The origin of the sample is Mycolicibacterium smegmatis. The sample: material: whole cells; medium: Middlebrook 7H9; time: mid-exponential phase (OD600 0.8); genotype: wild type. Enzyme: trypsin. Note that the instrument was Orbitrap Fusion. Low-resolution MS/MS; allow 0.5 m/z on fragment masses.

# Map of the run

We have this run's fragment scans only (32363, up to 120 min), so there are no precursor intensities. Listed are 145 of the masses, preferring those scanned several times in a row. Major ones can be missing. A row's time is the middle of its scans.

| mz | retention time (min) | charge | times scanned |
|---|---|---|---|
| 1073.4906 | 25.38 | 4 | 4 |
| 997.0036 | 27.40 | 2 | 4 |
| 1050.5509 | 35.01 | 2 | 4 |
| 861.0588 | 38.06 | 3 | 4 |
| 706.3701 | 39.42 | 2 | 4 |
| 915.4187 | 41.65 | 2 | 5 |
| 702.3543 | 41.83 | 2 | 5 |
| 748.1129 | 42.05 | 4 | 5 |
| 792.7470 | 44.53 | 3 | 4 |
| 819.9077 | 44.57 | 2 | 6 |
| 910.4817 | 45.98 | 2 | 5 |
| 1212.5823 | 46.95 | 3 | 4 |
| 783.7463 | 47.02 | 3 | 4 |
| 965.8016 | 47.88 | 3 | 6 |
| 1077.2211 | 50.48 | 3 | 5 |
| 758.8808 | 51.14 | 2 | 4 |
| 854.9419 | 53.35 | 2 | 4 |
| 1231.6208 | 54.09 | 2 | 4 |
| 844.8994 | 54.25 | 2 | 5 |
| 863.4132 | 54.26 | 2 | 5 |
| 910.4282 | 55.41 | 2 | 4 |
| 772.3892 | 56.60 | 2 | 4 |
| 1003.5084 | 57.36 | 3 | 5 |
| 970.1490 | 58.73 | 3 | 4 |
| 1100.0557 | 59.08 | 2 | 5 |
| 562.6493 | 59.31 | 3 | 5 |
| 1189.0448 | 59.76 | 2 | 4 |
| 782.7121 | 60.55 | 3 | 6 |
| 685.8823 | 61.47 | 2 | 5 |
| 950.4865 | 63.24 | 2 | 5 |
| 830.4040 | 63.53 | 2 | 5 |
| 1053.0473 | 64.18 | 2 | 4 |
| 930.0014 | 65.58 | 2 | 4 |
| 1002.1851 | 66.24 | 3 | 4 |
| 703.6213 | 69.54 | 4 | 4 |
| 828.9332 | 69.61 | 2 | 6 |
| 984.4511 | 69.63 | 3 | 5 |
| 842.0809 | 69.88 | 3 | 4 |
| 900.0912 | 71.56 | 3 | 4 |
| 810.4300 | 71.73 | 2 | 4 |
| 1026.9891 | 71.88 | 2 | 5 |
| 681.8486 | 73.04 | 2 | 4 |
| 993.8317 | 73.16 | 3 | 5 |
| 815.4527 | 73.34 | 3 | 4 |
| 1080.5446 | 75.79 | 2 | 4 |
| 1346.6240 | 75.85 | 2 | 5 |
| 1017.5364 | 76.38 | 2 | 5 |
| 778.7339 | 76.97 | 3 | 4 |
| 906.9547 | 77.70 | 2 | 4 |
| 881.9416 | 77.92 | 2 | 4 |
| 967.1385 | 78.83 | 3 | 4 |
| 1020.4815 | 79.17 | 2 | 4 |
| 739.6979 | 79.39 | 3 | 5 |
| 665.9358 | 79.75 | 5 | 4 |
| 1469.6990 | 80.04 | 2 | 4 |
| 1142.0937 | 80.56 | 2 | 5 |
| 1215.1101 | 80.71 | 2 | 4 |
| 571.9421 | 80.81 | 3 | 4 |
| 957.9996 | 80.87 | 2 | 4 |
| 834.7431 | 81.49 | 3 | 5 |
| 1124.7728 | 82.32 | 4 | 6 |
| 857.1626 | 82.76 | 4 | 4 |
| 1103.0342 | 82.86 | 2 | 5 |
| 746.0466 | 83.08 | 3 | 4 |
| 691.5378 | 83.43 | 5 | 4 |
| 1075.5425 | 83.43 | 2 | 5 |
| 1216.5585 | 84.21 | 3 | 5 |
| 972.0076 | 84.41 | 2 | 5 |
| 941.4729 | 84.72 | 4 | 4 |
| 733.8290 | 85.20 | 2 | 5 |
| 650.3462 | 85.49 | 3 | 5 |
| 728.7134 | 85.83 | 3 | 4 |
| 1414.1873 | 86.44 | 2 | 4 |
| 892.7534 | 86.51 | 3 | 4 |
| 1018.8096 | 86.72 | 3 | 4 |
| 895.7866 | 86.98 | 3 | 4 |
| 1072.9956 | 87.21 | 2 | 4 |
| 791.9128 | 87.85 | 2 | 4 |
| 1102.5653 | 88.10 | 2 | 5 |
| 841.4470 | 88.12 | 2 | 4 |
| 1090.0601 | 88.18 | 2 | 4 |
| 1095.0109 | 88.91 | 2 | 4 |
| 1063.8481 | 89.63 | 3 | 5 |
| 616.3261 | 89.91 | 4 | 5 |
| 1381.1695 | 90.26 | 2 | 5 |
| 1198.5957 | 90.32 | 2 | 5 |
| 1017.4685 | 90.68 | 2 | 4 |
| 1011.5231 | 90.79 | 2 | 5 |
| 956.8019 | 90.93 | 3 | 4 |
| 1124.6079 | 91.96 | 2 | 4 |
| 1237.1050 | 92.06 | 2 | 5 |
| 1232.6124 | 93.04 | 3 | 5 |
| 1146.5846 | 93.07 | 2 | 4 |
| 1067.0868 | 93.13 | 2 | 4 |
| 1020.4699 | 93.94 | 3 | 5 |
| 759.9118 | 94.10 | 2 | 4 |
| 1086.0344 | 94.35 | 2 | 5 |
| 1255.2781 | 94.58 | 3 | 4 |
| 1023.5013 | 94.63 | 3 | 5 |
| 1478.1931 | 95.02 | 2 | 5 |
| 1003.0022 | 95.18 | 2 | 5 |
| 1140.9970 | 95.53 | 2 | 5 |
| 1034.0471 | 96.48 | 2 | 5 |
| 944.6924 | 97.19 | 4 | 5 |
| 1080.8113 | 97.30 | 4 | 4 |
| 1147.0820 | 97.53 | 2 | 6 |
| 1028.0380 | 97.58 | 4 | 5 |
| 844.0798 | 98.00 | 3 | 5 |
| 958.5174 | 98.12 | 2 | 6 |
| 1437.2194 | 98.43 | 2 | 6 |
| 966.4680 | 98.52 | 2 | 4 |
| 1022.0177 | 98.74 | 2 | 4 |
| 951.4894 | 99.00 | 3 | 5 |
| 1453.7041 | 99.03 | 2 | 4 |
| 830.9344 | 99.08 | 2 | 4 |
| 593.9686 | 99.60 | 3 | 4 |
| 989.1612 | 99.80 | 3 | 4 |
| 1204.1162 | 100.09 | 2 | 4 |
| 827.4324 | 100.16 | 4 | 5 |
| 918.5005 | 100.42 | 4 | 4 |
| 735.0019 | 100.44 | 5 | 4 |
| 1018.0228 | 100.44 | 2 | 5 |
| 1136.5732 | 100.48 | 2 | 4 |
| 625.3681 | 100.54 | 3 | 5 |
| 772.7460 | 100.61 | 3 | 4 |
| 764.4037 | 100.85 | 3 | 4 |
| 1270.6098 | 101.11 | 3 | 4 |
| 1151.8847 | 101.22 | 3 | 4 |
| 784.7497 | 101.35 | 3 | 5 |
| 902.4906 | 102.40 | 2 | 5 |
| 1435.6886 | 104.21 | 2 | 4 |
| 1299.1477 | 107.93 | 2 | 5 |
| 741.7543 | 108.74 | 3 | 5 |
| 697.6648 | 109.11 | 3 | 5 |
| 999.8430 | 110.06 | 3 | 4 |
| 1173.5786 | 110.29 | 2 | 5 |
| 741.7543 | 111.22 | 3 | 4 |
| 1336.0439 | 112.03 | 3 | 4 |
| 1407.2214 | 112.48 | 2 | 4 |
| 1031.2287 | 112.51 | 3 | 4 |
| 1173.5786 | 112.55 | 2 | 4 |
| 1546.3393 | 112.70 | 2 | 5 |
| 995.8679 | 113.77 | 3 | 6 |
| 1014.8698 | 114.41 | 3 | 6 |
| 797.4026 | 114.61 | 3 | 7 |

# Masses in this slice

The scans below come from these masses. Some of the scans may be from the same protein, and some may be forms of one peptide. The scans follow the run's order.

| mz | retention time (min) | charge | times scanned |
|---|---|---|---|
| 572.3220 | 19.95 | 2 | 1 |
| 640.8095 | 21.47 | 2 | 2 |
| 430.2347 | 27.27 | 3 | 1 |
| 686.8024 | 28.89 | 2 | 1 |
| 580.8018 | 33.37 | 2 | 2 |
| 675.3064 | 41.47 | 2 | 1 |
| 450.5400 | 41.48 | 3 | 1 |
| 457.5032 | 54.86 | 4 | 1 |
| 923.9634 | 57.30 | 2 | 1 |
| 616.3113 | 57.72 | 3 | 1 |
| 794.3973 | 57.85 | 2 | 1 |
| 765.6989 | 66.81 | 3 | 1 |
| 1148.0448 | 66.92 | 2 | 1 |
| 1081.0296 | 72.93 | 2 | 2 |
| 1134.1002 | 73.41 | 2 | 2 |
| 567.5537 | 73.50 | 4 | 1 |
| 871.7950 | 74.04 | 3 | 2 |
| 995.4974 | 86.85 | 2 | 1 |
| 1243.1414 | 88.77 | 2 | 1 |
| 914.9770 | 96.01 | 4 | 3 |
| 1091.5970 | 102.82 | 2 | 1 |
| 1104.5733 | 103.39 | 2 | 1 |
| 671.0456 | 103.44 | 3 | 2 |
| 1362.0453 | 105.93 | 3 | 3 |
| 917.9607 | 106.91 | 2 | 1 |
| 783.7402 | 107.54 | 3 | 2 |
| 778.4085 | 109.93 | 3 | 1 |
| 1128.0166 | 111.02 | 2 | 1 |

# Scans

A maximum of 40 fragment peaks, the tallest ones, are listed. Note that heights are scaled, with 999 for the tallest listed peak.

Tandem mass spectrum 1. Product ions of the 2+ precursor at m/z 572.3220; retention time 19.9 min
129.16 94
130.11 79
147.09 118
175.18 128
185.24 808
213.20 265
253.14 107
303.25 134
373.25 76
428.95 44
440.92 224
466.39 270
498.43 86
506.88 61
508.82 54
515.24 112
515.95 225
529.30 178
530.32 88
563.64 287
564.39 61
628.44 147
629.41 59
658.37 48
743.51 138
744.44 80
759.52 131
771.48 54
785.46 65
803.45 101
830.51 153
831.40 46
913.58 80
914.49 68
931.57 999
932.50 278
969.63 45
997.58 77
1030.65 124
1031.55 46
Leading candidate: IVTATREPEK
Conf.: 0.99
Fragment matches: 129.16 (y1-H2O) | 147.09 (y1) | 185.24 (a2) | 213.20 (b2) | 373.25 (y3) | 466.39 (y8 2+) | 506.88 (y9-H2O 2+) | 515.95 (y9 2+) | 563.64 (parent-H2O 2+) | 658.37 (y5) | 743.51 (a7) | 759.52 (y6) | 771.48 (b7) | 830.51 (y7) | 831.40 (y7 iso1) | 913.58 (y8-H2O) | 931.57 (y8) | 932.50 (y8 iso1) | 969.63 (a9) | 997.58 (b9) | 1030.65 (y9) | 1031.55 (y9 iso1)

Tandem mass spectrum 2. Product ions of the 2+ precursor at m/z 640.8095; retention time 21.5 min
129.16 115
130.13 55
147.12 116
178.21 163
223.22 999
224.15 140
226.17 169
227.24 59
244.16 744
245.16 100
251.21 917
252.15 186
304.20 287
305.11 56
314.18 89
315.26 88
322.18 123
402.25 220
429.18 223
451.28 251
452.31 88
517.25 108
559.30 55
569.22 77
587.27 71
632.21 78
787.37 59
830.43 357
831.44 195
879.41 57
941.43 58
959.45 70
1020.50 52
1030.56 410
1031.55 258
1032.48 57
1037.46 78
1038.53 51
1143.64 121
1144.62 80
Leading candidate: HLAEPTDDSAPK
Conf.: 0.99
Fragment matches: 129.16 (y1-H2O) | 147.12 (y1) | 223.22 (a2) | 226.17 (y2-H2O) | 244.16 (y2) | 251.21 (b2) | 304.20 (b3-H2O) | 315.26 (y3) | 322.18 (b3) | 402.25 (y4) | 451.28 (b4) | 452.31 (b4 iso1) | 517.25 (y5) | 830.43 (y8) | 831.44 (y8 iso1) | 879.41 (b8) | 941.43 (y9-H2O) | 959.45 (y9) | 1020.50 (b10-NH3) | 1030.56 (y10) | 1031.55 (y10 iso1) | 1037.46 (b10) | 1038.53 (b10 iso1) | 1143.64 (y11) | 1144.62 (y11 iso1)

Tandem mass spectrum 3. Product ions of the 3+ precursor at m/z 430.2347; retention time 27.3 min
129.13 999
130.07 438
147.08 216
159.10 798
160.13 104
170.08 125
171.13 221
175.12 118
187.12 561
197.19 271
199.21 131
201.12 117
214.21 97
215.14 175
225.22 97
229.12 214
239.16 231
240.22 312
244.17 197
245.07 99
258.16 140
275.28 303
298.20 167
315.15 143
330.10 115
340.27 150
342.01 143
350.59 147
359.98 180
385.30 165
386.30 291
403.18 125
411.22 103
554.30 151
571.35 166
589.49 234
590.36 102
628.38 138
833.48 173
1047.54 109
Leading candidate: KIDVDEWQKK
Conf.: 0.99
Fragment matches: 129.13 (y1-H2O) | 147.08 (y1) | 159.10 (imm. W) | 214.21 (a2) | 225.22 (b2-NH3) | 240.22 (y5 3+) | 275.28 (y2) | 340.27 (b3-NH3) | 359.98 (y5 2+) | 385.30 (y3-H2O) | 386.30 (y3-NH3) | 403.18 (y3) | 554.30 (b5-NH3) | 571.35 (b5) | 589.49 (y4) | 590.36 (y4 iso1) | 833.48 (y6) | 1047.54 (y8)

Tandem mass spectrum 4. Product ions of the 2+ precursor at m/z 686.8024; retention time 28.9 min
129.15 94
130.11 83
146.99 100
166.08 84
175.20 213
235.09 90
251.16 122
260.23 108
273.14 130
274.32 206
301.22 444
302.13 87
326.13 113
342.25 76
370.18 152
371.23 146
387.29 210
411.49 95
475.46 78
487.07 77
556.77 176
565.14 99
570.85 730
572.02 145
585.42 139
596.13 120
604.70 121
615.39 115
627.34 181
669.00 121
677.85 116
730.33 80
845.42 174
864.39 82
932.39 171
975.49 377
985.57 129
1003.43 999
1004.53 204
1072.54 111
Leading candidate: RDDLDDDSAHLT
Conf.: 0.99
Fragment matches: 129.15 (a1) | 370.18 (b3-NH3 or y3) | 387.29 (b3) | 570.85 (b10 2+) | 615.39 (b5) | 627.34 (b11 2+) | 677.85 (parent-H2O 2+) | 730.33 (b6) | 845.42 (b7) | 932.39 (b8) | 975.49 (a9) | 1003.43 (b9) | 1004.53 (b9 iso1)

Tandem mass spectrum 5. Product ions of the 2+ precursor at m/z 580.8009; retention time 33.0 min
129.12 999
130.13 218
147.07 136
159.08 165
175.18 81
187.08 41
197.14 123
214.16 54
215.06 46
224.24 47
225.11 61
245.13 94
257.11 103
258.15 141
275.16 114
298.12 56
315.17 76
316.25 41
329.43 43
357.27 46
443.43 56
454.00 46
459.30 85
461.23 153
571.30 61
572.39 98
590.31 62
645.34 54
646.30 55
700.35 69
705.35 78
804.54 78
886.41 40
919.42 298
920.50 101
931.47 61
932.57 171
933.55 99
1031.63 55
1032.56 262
Against scan 3, this peptide measures about 128.10 Da lighter. Recurring here: scan 3's b5 and y1. Shifted by that mass: scan 3's y3 to 275.16 (y2 here), y4 to 461.23 (y3 here), y6 to 705.35 (y5 here), y8 to 919.42 (y7 here).
Leading candidate: KIDVDEWQK
Conf.: 0.99
Fragment matches: 129.12 (y1-H2O) | 147.07 (y1) | 159.08 (imm. W) | 214.16 (a2) | 224.24 (b2-H2O) | 225.11 (b2-NH3) | 257.11 (y2-H2O) | 258.15 (y2-NH3) | 275.16 (y2) | 357.27 (b3) | 461.23 (y3) | 571.30 (b5) | 590.31 (y4) | 700.35 (b6) | 705.35 (y5) | 804.54 (y6) | 886.41 (b7) | 919.42 (y7) | 920.50 (y7 iso1) | 1032.56 (y8)

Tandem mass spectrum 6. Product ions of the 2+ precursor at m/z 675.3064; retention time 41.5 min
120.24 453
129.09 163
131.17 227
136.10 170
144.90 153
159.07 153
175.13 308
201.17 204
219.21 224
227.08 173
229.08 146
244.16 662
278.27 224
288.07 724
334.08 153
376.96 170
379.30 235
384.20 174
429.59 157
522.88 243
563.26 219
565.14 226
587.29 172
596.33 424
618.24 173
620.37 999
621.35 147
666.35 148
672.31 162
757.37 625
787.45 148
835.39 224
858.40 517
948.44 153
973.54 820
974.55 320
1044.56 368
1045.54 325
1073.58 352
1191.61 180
Leading candidate: GTFADTHGWMAR
Conf.: 0.99
Fragment matches: 120.24 (imm. F) | 131.17 (a2) | 175.13 (y1) | 229.08 (y2-NH3) | 278.27 (a3) | 288.07 (b3-H2O) | 376.96 (y3 or b4) | 379.30 (y6 2+) | 522.88 (y9 2+) | 563.26 (y4) | 587.29 (y10-H2O 2+) | 596.33 (y10 2+) | 620.37 (y5) | 621.35 (y5 iso1) | 666.35 (parent-H2O 2+) | 757.37 (y6) | 787.45 (b8) | 858.40 (y7) | 973.54 (y8) | 974.55 (y8 iso1) | 1044.56 (y9) | 1191.61 (y10)

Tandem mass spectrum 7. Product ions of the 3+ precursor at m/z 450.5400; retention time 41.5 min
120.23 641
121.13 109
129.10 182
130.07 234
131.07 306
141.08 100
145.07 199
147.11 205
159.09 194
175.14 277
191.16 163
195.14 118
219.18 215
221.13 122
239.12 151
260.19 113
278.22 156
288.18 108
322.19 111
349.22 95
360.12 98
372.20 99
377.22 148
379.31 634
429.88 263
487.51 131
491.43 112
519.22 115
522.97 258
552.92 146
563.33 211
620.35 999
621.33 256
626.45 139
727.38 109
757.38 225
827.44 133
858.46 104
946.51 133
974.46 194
Same neutral mass as scan 6, at another charge and at about the same time. Shared peaks include scan 6's y1, y4, y5, y6, y6 2+, y7 and y9 2+.
Leading candidate: GTFADTHGWMAR
Conf.: 0.99
Fragment matches: 120.23 (imm. F) | 131.07 (a2) | 141.08 (b2-H2O) | 175.14 (y1) | 278.22 (a3) | 288.18 (b3-H2O or b6-H2O 2+) | 349.22 (a4 or y9 3+) | 377.22 (y3 or b4) | 379.31 (y6 2+) | 429.88 (y7 2+) | 487.51 (y8 2+ or b9 2+) | 522.97 (y9 2+) | 552.92 (b10 2+) | 563.33 (y4) | 620.35 (y5) | 621.33 (y5 iso1) | 757.38 (y6) | 858.46 (y7)

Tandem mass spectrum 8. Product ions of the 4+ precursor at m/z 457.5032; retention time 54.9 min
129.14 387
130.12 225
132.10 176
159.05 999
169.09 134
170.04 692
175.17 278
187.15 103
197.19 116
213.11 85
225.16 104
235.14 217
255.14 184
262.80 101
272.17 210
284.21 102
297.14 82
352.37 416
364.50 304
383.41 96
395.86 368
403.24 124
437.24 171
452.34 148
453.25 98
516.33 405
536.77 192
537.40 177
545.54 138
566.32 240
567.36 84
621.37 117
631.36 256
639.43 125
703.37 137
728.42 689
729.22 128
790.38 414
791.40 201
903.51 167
Leading candidate: GGIKPVSVWLSHEYVR
Conf.: 0.99
Fragment matches: 159.05 (imm. W) | 175.17 (y1) | 352.37 (y5 2+) | 395.86 (y6 2+) | 437.24 (y3) | 545.54 (y8 2+) | 566.32 (y4) | 567.36 (y4 iso1) | 621.37 (b7-H2O) | 631.36 (b12 2+) | 639.43 (b7) | 703.37 (y5) | 790.38 (y6) | 791.40 (y6 iso1) | 903.51 (y7)

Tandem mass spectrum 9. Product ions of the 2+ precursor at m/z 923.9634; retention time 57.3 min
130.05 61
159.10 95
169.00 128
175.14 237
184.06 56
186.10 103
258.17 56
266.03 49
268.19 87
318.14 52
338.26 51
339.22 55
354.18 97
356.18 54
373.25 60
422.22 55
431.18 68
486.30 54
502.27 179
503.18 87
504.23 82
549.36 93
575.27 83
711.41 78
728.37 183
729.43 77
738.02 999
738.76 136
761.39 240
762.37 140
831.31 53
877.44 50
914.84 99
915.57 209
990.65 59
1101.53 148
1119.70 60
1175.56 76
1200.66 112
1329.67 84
Leading candidate: WADGSIVSFRPEANAAR
Conf.: 0.99
Fragment matches: 175.14 (y1) | 258.17 (b2) | 373.25 (b3) | 431.18 (y4) | 502.27 (y5) | 728.37 (y7) | 738.02 (y14 2+) | 914.84 (parent-H2O 2+) | 1101.53 (b10-H2O or y10-NH3) | 1119.70 (b10) | 1200.66 (y11-NH3)

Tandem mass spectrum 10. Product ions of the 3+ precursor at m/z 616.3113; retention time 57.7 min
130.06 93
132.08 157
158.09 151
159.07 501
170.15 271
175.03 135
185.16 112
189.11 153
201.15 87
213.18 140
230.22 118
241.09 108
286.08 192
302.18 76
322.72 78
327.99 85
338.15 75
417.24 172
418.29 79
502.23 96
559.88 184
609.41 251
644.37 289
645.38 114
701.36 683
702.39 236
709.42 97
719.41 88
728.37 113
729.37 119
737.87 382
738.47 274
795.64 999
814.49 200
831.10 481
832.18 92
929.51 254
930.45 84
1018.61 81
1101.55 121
The same neutral mass as scan 9, in a different charge state and at about the same time. The peaks in common include scan 9's y1, y5, y7 and y14 2+.
Leading candidate: WADGSIVSFRPEANAAR
Conf.: 0.99
Fragment matches: 158.09 (y1-NH3) | 159.07 (imm. W) | 175.03 (y1) | 230.22 (a2) | 502.23 (y5) | 559.88 (y10 2+) | 728.37 (y7) | 729.37 (b7) | 737.87 (y14 2+) | 795.64 (y15 2+) | 831.10 (y16 2+) | 1101.55 (b10-H2O or y10-NH3)

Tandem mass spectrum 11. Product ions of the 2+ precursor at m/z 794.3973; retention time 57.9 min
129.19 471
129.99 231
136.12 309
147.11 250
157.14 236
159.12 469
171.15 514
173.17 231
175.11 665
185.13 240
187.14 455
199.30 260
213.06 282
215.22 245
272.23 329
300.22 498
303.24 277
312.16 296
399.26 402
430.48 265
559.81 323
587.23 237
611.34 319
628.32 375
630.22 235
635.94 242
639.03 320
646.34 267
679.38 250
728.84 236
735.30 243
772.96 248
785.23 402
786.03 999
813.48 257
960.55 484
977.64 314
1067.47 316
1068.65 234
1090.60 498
Leading candidate: RGWLDGAGELTEAGR
Conf.: 0.90
Fragment matches: 129.19 (a1) | 157.14 (y1-H2O) | 159.12 (imm. W) | 175.11 (y1) | 303.24 (y3) | 611.34 (b5-NH3) | 628.32 (b5) | 646.34 (y6) | 785.23 (parent-H2O 2+) | 813.48 (b8) | 960.55 (y10)

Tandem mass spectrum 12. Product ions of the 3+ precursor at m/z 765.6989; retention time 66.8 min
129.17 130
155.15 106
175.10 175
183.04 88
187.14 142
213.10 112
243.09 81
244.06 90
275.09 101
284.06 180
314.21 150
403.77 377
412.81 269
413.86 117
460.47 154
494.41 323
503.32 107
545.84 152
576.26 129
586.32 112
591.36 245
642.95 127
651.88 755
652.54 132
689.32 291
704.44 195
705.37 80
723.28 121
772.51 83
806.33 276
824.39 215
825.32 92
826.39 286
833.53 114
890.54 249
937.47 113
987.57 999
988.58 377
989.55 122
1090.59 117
Leading candidate: HHDGEFTIADGQPGEITMALR
Conf.: 0.99
Fragment matches: 175.10 (y1) | 275.09 (b2) | 403.77 (b7-H2O 2+) | 412.81 (b7 2+) | 494.41 (y9 2+) | 576.26 (b5) | 591.36 (y5) | 704.44 (y6) | 705.37 (y6 iso1) | 723.28 (b6) | 806.33 (b7-H2O) | 824.39 (b7) | 825.32 (b7 iso1) | 833.53 (y7) | 890.54 (y8) | 937.47 (b8) | 987.57 (y9) | 988.58 (y9 iso1)

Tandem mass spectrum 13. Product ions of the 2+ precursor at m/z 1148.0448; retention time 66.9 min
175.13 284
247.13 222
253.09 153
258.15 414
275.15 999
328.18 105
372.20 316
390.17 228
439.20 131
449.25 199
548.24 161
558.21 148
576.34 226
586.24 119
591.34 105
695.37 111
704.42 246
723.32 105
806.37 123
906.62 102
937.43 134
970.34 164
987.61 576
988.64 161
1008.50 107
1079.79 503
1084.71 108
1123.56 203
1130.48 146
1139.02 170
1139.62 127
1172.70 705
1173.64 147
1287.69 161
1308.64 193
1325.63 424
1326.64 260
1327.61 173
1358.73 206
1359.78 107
Same neutral mass as scan 12, at another charge and at about the same time. Recurring here: that scan's b2, b5, b6, b8, y1, y5, y6 and y9.
Leading candidate: HHDGEFTIADGQPGEITMALR
Conf.: 0.99
Fragment matches: 175.13 (y1) | 247.13 (a2) | 275.15 (b2) | 372.20 (b3-H2O) | 390.17 (b3) | 548.24 (a5) | 558.21 (b5-H2O) | 576.34 (b5) | 591.34 (y5) | 695.37 (a6) | 704.42 (y6) | 723.32 (b6) | 806.37 (b7-H2O) | 937.43 (b8) | 987.61 (y9) | 988.64 (y9 iso1) | 1008.50 (b9) | 1079.79 (y20 2+) | 1123.56 (b10) | 1139.02 (parent-H2O 2+) | 1172.70 (y11) | 1173.64 (y11 iso1) | 1287.69 (y12) | 1308.64 (b12) | 1358.73 (y13) | 1359.78 (y13 iso1)

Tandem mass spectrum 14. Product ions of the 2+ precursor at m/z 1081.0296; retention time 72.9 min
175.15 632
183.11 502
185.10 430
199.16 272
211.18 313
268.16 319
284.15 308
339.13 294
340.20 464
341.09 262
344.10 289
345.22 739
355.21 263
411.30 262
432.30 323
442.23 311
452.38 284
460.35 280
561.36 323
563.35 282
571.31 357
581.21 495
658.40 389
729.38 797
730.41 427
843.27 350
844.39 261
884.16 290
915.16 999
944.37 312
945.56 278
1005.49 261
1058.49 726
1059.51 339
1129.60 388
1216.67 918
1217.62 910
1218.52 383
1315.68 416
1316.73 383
Leading candidate: NSGPLEFTVSANTNPATDAVR
Conf.: 0.99
Fragment matches: 175.15 (y1) | 185.10 (b2-NH3) | 339.13 (b4-NH3) | 345.22 (y3) | 452.38 (b5-NH3) | 460.35 (y4) | 561.36 (y5) | 581.21 (b6-NH3) | 658.40 (y13 2+) | 729.38 (y7) | 730.41 (y7 iso1) | 944.37 (y9) | 1058.49 (y10) | 1059.51 (y10 iso1) | 1129.60 (y11) | 1216.67 (y12) | 1315.68 (y13) | 1316.73 (y13 iso1)

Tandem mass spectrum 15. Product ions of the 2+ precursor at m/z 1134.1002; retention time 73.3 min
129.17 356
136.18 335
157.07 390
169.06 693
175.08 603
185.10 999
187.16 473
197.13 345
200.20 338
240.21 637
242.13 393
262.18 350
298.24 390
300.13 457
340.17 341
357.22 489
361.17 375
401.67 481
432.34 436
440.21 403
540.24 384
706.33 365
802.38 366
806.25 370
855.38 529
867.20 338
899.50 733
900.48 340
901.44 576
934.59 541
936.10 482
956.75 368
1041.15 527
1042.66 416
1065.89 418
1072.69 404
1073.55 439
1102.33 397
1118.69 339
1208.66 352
Leading candidate: LQDVAANTFVHHALVDYVVR
Conf.: 0.90
Fragment matches: 136.18 (imm. Y) | 157.07 (y1-H2O) | 175.08 (y1) | 242.13 (b2) | 340.17 (b3-NH3) | 357.22 (b3) | 934.59 (y8) | 1208.66 (y10)

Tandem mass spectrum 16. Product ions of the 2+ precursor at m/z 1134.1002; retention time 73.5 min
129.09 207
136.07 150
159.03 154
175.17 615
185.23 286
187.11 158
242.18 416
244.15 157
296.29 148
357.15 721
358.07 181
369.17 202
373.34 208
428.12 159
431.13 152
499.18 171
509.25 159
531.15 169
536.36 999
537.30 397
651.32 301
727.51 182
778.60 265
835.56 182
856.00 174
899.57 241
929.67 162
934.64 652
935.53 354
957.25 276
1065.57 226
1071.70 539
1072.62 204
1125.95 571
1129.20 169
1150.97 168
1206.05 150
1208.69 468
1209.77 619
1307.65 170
Same precursor as scan 15 and at about the same time. Shared peaks include scan 15's b2, b3, y1, y8 and y10.
Leading candidate: LQDVAANTFVHHALVDYVVR
Conf.: 0.99
Fragment matches: 136.07 (imm. Y) | 175.17 (y1) | 242.18 (b2) | 357.15 (b3) | 358.07 (b3 iso1) | 373.34 (y3) | 509.25 (b5-H2O) | 536.36 (y4) | 537.30 (y4 iso1) | 651.32 (y5) | 778.60 (y13 2+) | 835.56 (y14 2+) | 934.64 (y8) | 935.53 (y8 iso1) | 1071.70 (y9) | 1072.62 (y9 iso1) | 1125.95 (parent-NH3 2+) | 1208.69 (y10) | 1307.65 (y11)

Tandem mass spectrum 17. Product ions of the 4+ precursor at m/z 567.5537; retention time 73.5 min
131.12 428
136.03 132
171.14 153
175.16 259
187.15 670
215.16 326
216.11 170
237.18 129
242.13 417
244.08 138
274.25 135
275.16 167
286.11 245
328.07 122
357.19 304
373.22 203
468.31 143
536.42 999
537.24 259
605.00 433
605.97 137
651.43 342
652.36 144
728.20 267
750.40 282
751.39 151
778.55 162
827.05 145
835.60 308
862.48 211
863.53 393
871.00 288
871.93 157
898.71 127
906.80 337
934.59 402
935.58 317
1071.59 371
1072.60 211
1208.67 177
The same neutral mass as scan 15, at another charge and at about the same time. Shared peaks include scan 15's b2, b3, y1, y8 and y10.
Leading candidate: LQDVAANTFVHHALVDYVVR
Conf.: 0.99
Fragment matches: 136.03 (imm. Y) | 175.16 (y1) | 187.15 (y3 2+) | 242.13 (b2) | 274.25 (y2) | 357.19 (b3) | 373.22 (y3) | 536.42 (y4) | 537.24 (y4 iso1) | 605.00 (y10 2+) | 651.43 (y5) | 652.36 (y5 iso1) | 728.20 (y12 2+) | 750.40 (y6) | 751.39 (y6 iso1) | 778.55 (y13 2+) | 835.60 (y14 2+) | 863.53 (y7) | 871.00 (y15 2+) | 906.80 (y16 2+) | 934.59 (y8) | 1071.59 (y9) | 1072.60 (y9 iso1) | 1208.67 (y10)

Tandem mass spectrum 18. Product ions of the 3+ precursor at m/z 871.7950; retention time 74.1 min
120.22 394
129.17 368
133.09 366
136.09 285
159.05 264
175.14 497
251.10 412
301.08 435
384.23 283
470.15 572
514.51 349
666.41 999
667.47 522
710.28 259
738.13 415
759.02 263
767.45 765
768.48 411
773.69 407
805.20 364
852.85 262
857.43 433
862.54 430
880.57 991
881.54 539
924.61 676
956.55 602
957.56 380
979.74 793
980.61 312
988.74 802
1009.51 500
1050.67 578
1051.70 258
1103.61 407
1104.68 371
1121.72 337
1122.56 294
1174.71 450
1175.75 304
Leading candidate: KAGAGEITEVFAC[Carbamidomethyl]GTAAVITPVSHVK
Conf.: 0.99
Fragment matches: 120.22 (imm. F) | 129.17 (y1-H2O or b3 2+) | 384.23 (y7 2+) | 666.41 (y6) | 667.47 (y6 iso1) | 710.28 (b8-H2O) | 767.45 (y7) | 768.48 (y7 iso1) | 857.43 (b9) | 880.57 (y8) | 881.54 (y8 iso1) | 956.55 (b10) | 957.56 (b10 iso1) | 979.74 (y9) | 980.61 (y9 iso1) | 1050.67 (y10) | 1051.70 (y10 iso1) | 1103.61 (b11) | 1121.72 (y11) | 1122.56 (y11 iso1) | 1174.71 (b12) | 1175.75 (b12 iso1)

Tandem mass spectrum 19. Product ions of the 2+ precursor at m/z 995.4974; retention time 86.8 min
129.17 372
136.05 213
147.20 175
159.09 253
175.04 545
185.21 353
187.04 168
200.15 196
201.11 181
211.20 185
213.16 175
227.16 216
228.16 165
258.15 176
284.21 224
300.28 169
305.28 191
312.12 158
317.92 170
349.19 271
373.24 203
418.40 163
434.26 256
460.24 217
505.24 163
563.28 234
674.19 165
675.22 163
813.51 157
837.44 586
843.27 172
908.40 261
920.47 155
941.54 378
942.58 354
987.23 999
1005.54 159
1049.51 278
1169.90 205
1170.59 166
Leading candidate: RAEIAGEVDEVEEQLFR
Conf.: 0.90
Fragment matches: 129.17 (a1) | 175.04 (y1) | 200.15 (a2) | 211.20 (b2-NH3) | 305.28 (y2-NH3) | 563.28 (y4) | 908.40 (b16 2+ or y16-H2O 2+) | 920.47 (y7) | 941.54 (b9) | 1049.51 (y8)

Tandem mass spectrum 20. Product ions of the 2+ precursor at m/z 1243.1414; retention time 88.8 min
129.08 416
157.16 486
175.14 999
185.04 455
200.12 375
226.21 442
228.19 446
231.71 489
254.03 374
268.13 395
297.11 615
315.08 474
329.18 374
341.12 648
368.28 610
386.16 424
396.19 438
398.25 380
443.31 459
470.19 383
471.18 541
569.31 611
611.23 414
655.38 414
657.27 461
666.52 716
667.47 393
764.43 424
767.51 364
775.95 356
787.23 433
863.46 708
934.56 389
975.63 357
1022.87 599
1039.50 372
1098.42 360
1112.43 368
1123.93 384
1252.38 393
Against scan 18, the neutral mass is about 128.09 Da lighter. Recurring here: scan 18's y6 and y7. Shifted by that mass: that scan's b11 to 975.63 (b10 here).
Leading candidate: AGAGEITEVFAC[Carbamidomethyl]GTAAVITPVSHVK
Conf.: 0.90
Fragment matches: 129.08 (b2) | 200.12 (b3) | 228.19 (y2-H2O) | 386.16 (b5) | 470.19 (y4) | 569.31 (y5) | 666.52 (y6) | 667.47 (y6 iso1) | 767.51 (y7) | 975.63 (b10)

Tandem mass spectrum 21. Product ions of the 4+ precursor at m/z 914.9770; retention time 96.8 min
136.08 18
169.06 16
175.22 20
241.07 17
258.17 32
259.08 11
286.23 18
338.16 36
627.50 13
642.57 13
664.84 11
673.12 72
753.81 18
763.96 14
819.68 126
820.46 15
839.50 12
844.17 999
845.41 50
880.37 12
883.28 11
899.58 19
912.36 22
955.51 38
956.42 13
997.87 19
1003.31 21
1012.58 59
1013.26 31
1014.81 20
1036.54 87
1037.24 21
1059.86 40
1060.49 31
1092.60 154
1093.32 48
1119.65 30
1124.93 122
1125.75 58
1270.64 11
Leading candidate: WVPPAGGEESLYLRPFVIATEPGLGVRPSNEYR
Conf.: 0.90
Fragment matches: 258.17 (a2) | 338.16 (y2) | 673.12 (y12 2+) | 912.36 (y24 3+) | 955.51 (y25 3+) | 1036.54 (y28 3+) | 1060.49 (y9-NH3) | 1092.60 (b20 2+ or y30 3+) | 1124.93 (y31 3+)

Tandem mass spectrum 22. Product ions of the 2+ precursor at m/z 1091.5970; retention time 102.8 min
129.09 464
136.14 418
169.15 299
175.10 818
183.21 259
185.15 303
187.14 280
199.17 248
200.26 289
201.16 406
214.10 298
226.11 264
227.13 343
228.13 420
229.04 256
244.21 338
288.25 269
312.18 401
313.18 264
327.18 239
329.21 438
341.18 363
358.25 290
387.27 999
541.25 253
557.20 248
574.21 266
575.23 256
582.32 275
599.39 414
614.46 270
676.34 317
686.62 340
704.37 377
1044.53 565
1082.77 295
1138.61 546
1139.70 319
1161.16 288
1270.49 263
Leading candidate: GRDYVIPQDVVEVIPDVLR
Conf.: 0.99
Fragment matches: 136.14 (imm. Y) | 175.10 (y1) | 214.10 (b2) | 288.25 (y2) | 312.18 (b3-NH3) | 329.21 (b3) | 387.27 (y3) | 574.21 (b5-NH3) | 582.32 (y5-NH3) | 599.39 (y5) | 676.34 (a6) | 686.62 (b12 2+) | 704.37 (b6) | 1044.53 (b9) | 1082.77 (parent-H2O 2+) | 1138.61 (y10) | 1139.70 (y10 iso1)

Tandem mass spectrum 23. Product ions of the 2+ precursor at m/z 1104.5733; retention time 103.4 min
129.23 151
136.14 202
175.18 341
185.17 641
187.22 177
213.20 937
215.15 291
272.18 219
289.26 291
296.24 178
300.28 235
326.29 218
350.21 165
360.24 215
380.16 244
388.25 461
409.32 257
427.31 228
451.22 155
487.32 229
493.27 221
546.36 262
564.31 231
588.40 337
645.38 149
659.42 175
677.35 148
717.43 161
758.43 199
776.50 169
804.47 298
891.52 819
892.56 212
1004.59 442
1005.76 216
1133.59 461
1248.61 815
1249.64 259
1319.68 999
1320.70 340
Leading candidate: LVLTYDALADEISSETVVNR
Conf.: 0.99
Fragment matches: 136.14 (imm. Y) | 175.18 (y1) | 185.17 (a2) | 213.20 (b2) | 272.18 (y2-NH3) | 289.26 (y2) | 326.29 (b3) | 388.25 (y3) | 409.32 (b4-H2O) | 427.31 (b4) | 487.32 (y4) | 588.40 (y5) | 677.35 (a6) | 717.43 (y6) | 758.43 (b7-H2O) | 776.50 (b7) | 804.47 (y7) | 891.52 (y8) | 892.56 (y8 iso1) | 1004.59 (y9) | 1005.76 (y9 iso1) | 1133.59 (y10) | 1248.61 (y11) | 1249.64 (y11 iso1) | 1319.68 (y12) | 1320.70 (y12 iso1)

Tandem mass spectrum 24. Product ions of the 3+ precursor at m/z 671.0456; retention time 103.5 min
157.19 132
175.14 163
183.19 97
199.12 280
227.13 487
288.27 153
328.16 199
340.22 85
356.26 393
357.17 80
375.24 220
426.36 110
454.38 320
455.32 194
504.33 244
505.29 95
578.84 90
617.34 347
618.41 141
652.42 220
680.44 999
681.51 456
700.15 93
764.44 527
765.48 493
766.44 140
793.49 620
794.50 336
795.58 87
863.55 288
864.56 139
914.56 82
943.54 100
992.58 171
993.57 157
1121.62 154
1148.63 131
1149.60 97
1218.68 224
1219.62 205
Leading candidate: RLAIPELPEEVFIESLR
Conf.: 0.99
Fragment matches: 157.19 (y1-H2O) | 175.14 (y1) | 288.27 (y2) | 375.24 (y3) | 426.36 (a4) | 454.38 (b4) | 504.33 (y4) | 505.29 (y4 iso1) | 617.34 (y5) | 618.41 (y5 iso1) | 652.42 (a6) | 680.44 (b6) | 681.51 (b6 iso1) | 764.44 (y6) | 793.49 (b7) | 794.50 (b7 iso1) | 863.55 (y7) | 864.56 (y7 iso1) | 992.58 (y8) | 1121.62 (y9) | 1148.63 (b10) | 1149.60 (b10 iso1) | 1218.68 (y10) | 1219.62 (y10 iso1)

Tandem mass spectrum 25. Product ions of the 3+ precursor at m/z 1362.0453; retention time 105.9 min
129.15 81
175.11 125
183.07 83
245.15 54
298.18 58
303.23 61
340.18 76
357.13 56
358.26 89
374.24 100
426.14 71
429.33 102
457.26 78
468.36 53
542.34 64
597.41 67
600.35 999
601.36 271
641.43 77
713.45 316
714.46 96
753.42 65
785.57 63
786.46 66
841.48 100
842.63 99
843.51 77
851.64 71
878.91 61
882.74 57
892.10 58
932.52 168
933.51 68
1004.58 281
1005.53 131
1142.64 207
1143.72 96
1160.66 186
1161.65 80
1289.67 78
Leading candidate: KISIGGQTFPLPSPFLVMATQNPIEQEGVYQLPEAQR
Conf.: 0.90
Fragment matches: 175.11 (y1) | 303.23 (y2) | 374.24 (y3) | 600.35 (y5) | 601.36 (y5 iso1) | 713.45 (y6) | 714.46 (y6 iso1) | 785.57 (b8) | 841.48 (y7) | 878.91 (y15 2+) | 892.10 (b17 2+) | 932.52 (b9) | 933.51 (b9 iso1) | 1004.58 (y8) | 1005.53 (y8 iso1) | 1142.64 (b11 or y10-H2O) | 1160.66 (y10) | 1161.65 (y10 iso1) | 1289.67 (y11)

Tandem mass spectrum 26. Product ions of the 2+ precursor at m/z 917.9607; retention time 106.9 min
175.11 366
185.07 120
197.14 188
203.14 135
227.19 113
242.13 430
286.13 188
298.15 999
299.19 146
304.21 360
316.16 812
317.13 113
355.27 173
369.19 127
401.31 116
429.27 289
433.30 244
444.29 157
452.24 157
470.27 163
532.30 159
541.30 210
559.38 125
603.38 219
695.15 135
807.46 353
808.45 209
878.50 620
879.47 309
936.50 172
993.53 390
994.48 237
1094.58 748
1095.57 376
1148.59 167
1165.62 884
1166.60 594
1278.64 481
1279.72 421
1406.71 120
Leading candidate: DSLLQLATDAGFAVEER
Conf.: 0.99
Fragment matches: 175.11 (a2 or y1) | 185.07 (b2-H2O) | 203.14 (b2) | 286.13 (y2-H2O) | 298.15 (b3-H2O) | 304.21 (y2) | 316.16 (b3) | 401.31 (a4) | 429.27 (b4) | 433.30 (y3) | 532.30 (y4) | 603.38 (y5) | 695.15 (y13-H2O 2+) | 807.46 (y7) | 808.45 (y7 iso1) | 878.50 (y8) | 879.47 (y8 iso1) | 993.53 (y9) | 994.48 (y9 iso1) | 1094.58 (y10) | 1095.57 (y10 iso1) | 1148.59 (y11-NH3) | 1165.62 (y11) | 1166.60 (y11 iso1) | 1278.64 (y12) | 1279.72 (y12 iso1) | 1406.71 (y13)

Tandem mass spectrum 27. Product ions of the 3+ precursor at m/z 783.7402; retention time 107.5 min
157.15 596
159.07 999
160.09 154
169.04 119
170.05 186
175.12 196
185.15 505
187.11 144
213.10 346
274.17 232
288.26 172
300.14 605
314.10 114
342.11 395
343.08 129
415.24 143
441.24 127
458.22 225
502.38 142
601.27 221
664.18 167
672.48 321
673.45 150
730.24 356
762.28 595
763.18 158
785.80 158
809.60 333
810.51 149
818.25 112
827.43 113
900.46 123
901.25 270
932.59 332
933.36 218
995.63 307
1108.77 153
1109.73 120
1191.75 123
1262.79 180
Leading candidate: ALDWPDEPVAM[Oxidation]LWHAVTLLR
Conf.: 0.99
Fragment matches: 157.15 (a2 or y1-H2O) | 159.07 (imm. W) | 175.12 (y1) | 185.15 (b2) | 288.26 (y2) | 300.14 (b3) | 502.38 (y4) | 664.18 (y11 2+) | 672.48 (y6) | 673.45 (y6 iso1) | 762.28 (y13 2+) | 809.60 (y7) | 810.51 (y7 iso1) | 827.43 (b7) | 932.59 (y16 2+) | 995.63 (y8) | 1108.77 (y9) | 1109.73 (y9 iso1)

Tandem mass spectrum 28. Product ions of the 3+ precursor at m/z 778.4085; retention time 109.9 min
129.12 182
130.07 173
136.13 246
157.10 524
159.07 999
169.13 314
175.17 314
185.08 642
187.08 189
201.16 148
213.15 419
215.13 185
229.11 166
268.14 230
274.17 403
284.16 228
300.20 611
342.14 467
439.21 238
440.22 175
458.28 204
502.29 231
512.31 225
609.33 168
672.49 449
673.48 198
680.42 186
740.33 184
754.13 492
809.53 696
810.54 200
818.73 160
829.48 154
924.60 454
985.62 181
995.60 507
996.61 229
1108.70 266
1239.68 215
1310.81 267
Relative to scan 27, this peptide measures about 16.00 Da lighter. Recurring here: that scan's b2, b3, y1, y4, y6, y7, y8 and y9. Moved by the same mass, divided by the ion's charge: scan 27's y13 2+ to 754.13, y16 2+ to 924.60.
Leading candidate: ALDWPDEPVAMLWHAVTLLR
Conf.: 0.99
Fragment matches: 157.10 (y1-H2O or a2) | 159.07 (imm. W) | 175.17 (y1) | 185.08 (b2) | 201.16 (y3 2+) | 300.20 (b3) | 458.28 (a4) | 502.29 (y4) | 512.31 (b9 2+) | 672.49 (y6) | 673.48 (y6 iso1) | 680.42 (b6-H2O) | 754.13 (y13 2+) | 809.53 (y7) | 810.54 (y7 iso1) | 818.73 (y14 2+) | 924.60 (y16 2+) | 995.60 (y8) | 996.61 (y8 iso1) | 1108.70 (y9) | 1239.68 (y10) | 1310.81 (y11)

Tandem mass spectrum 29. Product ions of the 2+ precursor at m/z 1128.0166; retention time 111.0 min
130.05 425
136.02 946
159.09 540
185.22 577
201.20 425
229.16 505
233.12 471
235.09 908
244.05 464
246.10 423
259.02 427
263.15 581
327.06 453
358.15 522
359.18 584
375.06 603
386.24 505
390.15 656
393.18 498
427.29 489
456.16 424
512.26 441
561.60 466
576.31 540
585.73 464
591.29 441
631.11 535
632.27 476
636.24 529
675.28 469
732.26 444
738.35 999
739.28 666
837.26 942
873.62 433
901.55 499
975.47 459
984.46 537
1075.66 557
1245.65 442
Leading candidate: YVEEMGGMNLFFVFGSGGSAR
Conf.: 0.90
Fragment matches: 235.09 (a2) | 246.10 (y2) | 263.15 (b2) | 390.15 (y4) | 591.29 (y7) | 738.35 (y8) | 837.26 (y9) | 984.46 (y10)

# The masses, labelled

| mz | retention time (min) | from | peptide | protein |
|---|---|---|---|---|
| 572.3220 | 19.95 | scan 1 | IVTATREPEK | AAA_3 ATPase associated with various cellular activities (I7FDE1) |
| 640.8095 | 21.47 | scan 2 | HLAEPTDDSAPK | atpFH |
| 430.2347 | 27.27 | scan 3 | KIDVDEWQKK | ilvE |
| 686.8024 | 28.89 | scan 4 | RDDLDDDSAHLT | SalK (A0QXC6) |
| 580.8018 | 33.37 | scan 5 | KIDVDEWQK | ilvE |
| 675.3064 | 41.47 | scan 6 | GTFADTHGWMAR | ilvE |
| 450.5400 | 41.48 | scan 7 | GTFADTHGWMAR | ilvE |
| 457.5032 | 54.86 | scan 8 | GGIKPVSVWLSHEYVR | ilvE |
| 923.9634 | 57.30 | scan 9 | WADGSIVSFRPEANAAR | ilvE |
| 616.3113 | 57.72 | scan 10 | WADGSIVSFRPEANAAR | ilvE |
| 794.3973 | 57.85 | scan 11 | RGWLDGAGELTEAGR | SalK (A0QXC6) |
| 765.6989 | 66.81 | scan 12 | HHDGEFTIADGQPGEITMALR | ilvE |
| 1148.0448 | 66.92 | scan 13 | HHDGEFTIADGQPGEITMALR | ilvE |
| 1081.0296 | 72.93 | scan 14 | NSGPLEFTVSANTNPATDAVR | ilvE |
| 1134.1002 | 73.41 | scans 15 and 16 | LQDVAANTFVHHALVDYVVR | AAA_3 ATPase associated with various cellular activities (I7FDE1) |
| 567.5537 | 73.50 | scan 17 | LQDVAANTFVHHALVDYVVR | AAA_3 ATPase associated with various cellular activities (I7FDE1) |
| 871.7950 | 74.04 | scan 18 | KAGAGEITEVFAC[Carbamidomethyl]GTAAVITPVSHVK | ilvE |
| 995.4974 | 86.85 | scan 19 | RAEIAGEVDEVEEQLFR | atpFH |
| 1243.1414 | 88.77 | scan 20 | AGAGEITEVFAC[Carbamidomethyl]GTAAVITPVSHVK | ilvE |
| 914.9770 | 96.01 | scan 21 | WVPPAGGEESLYLRPFVIATEPGLGVRPSNEYR | ilvE |
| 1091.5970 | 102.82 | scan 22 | GRDYVIPQDVVEVIPDVLR | AAA_3 ATPase associated with various cellular activities (I7FDE1) |
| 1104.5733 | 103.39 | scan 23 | LVLTYDALADEISSETVVNR | AAA_3 ATPase associated with various cellular activities (I7FDE1) |
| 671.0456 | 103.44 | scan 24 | RLAIPELPEEVFIESLR | ilvE |
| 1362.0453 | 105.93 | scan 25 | KISIGGQTFPLPSPFLVMATQNPIEQEGVYQLPEAQR | AAA_3 ATPase associated with various cellular activities (I7FDE1) |
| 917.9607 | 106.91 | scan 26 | DSLLQLATDAGFAVEER | ilvE |
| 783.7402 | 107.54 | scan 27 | ALDWPDEPVAM[Oxidation]LWHAVTLLR | SalK (A0QXC6) |
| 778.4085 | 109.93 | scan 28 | ALDWPDEPVAMLWHAVTLLR | SalK (A0QXC6) |
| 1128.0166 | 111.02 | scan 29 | YVEEMGGMNLFFVFGSGGSAR | ilvE |

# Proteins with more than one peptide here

- Scans 1, 15, 16, 17, 22, 23 and 25: 5 peptides of AAA_3 ATPase associated with various cellular activities (MSMEI_3066, I7FDE1). These scans cover residues 171-207, 250-279, 313-331 and 334-353 of its 387 residues.
- Scans 2 and 19: 2 peptides of ATP synthase subunit b-delta (atpFH, A0R203). These scans cover residues 222-233 and 282-298 of its 445 residues.
- Scans 3, 5, 6, 7, 8, 9, 10, 12, 13, 14, 18, 20, 21, 24, 26 and 29: 13 peptides of Branched-chain-amino-acid aminotransferase (ilvE, A0R066). These scans cover residues 2-22, 85-101, 108-124, 133-165, 179-194, 237-257, 274-346 and 355-366 of its 368 residues.
- Scans 4, 11, 27 and 28: 3 peptides of SalK (MSMEG_3253, A0QXC6). These scans cover residues 138-157, 214-228 and 284-295 of its 295 residues.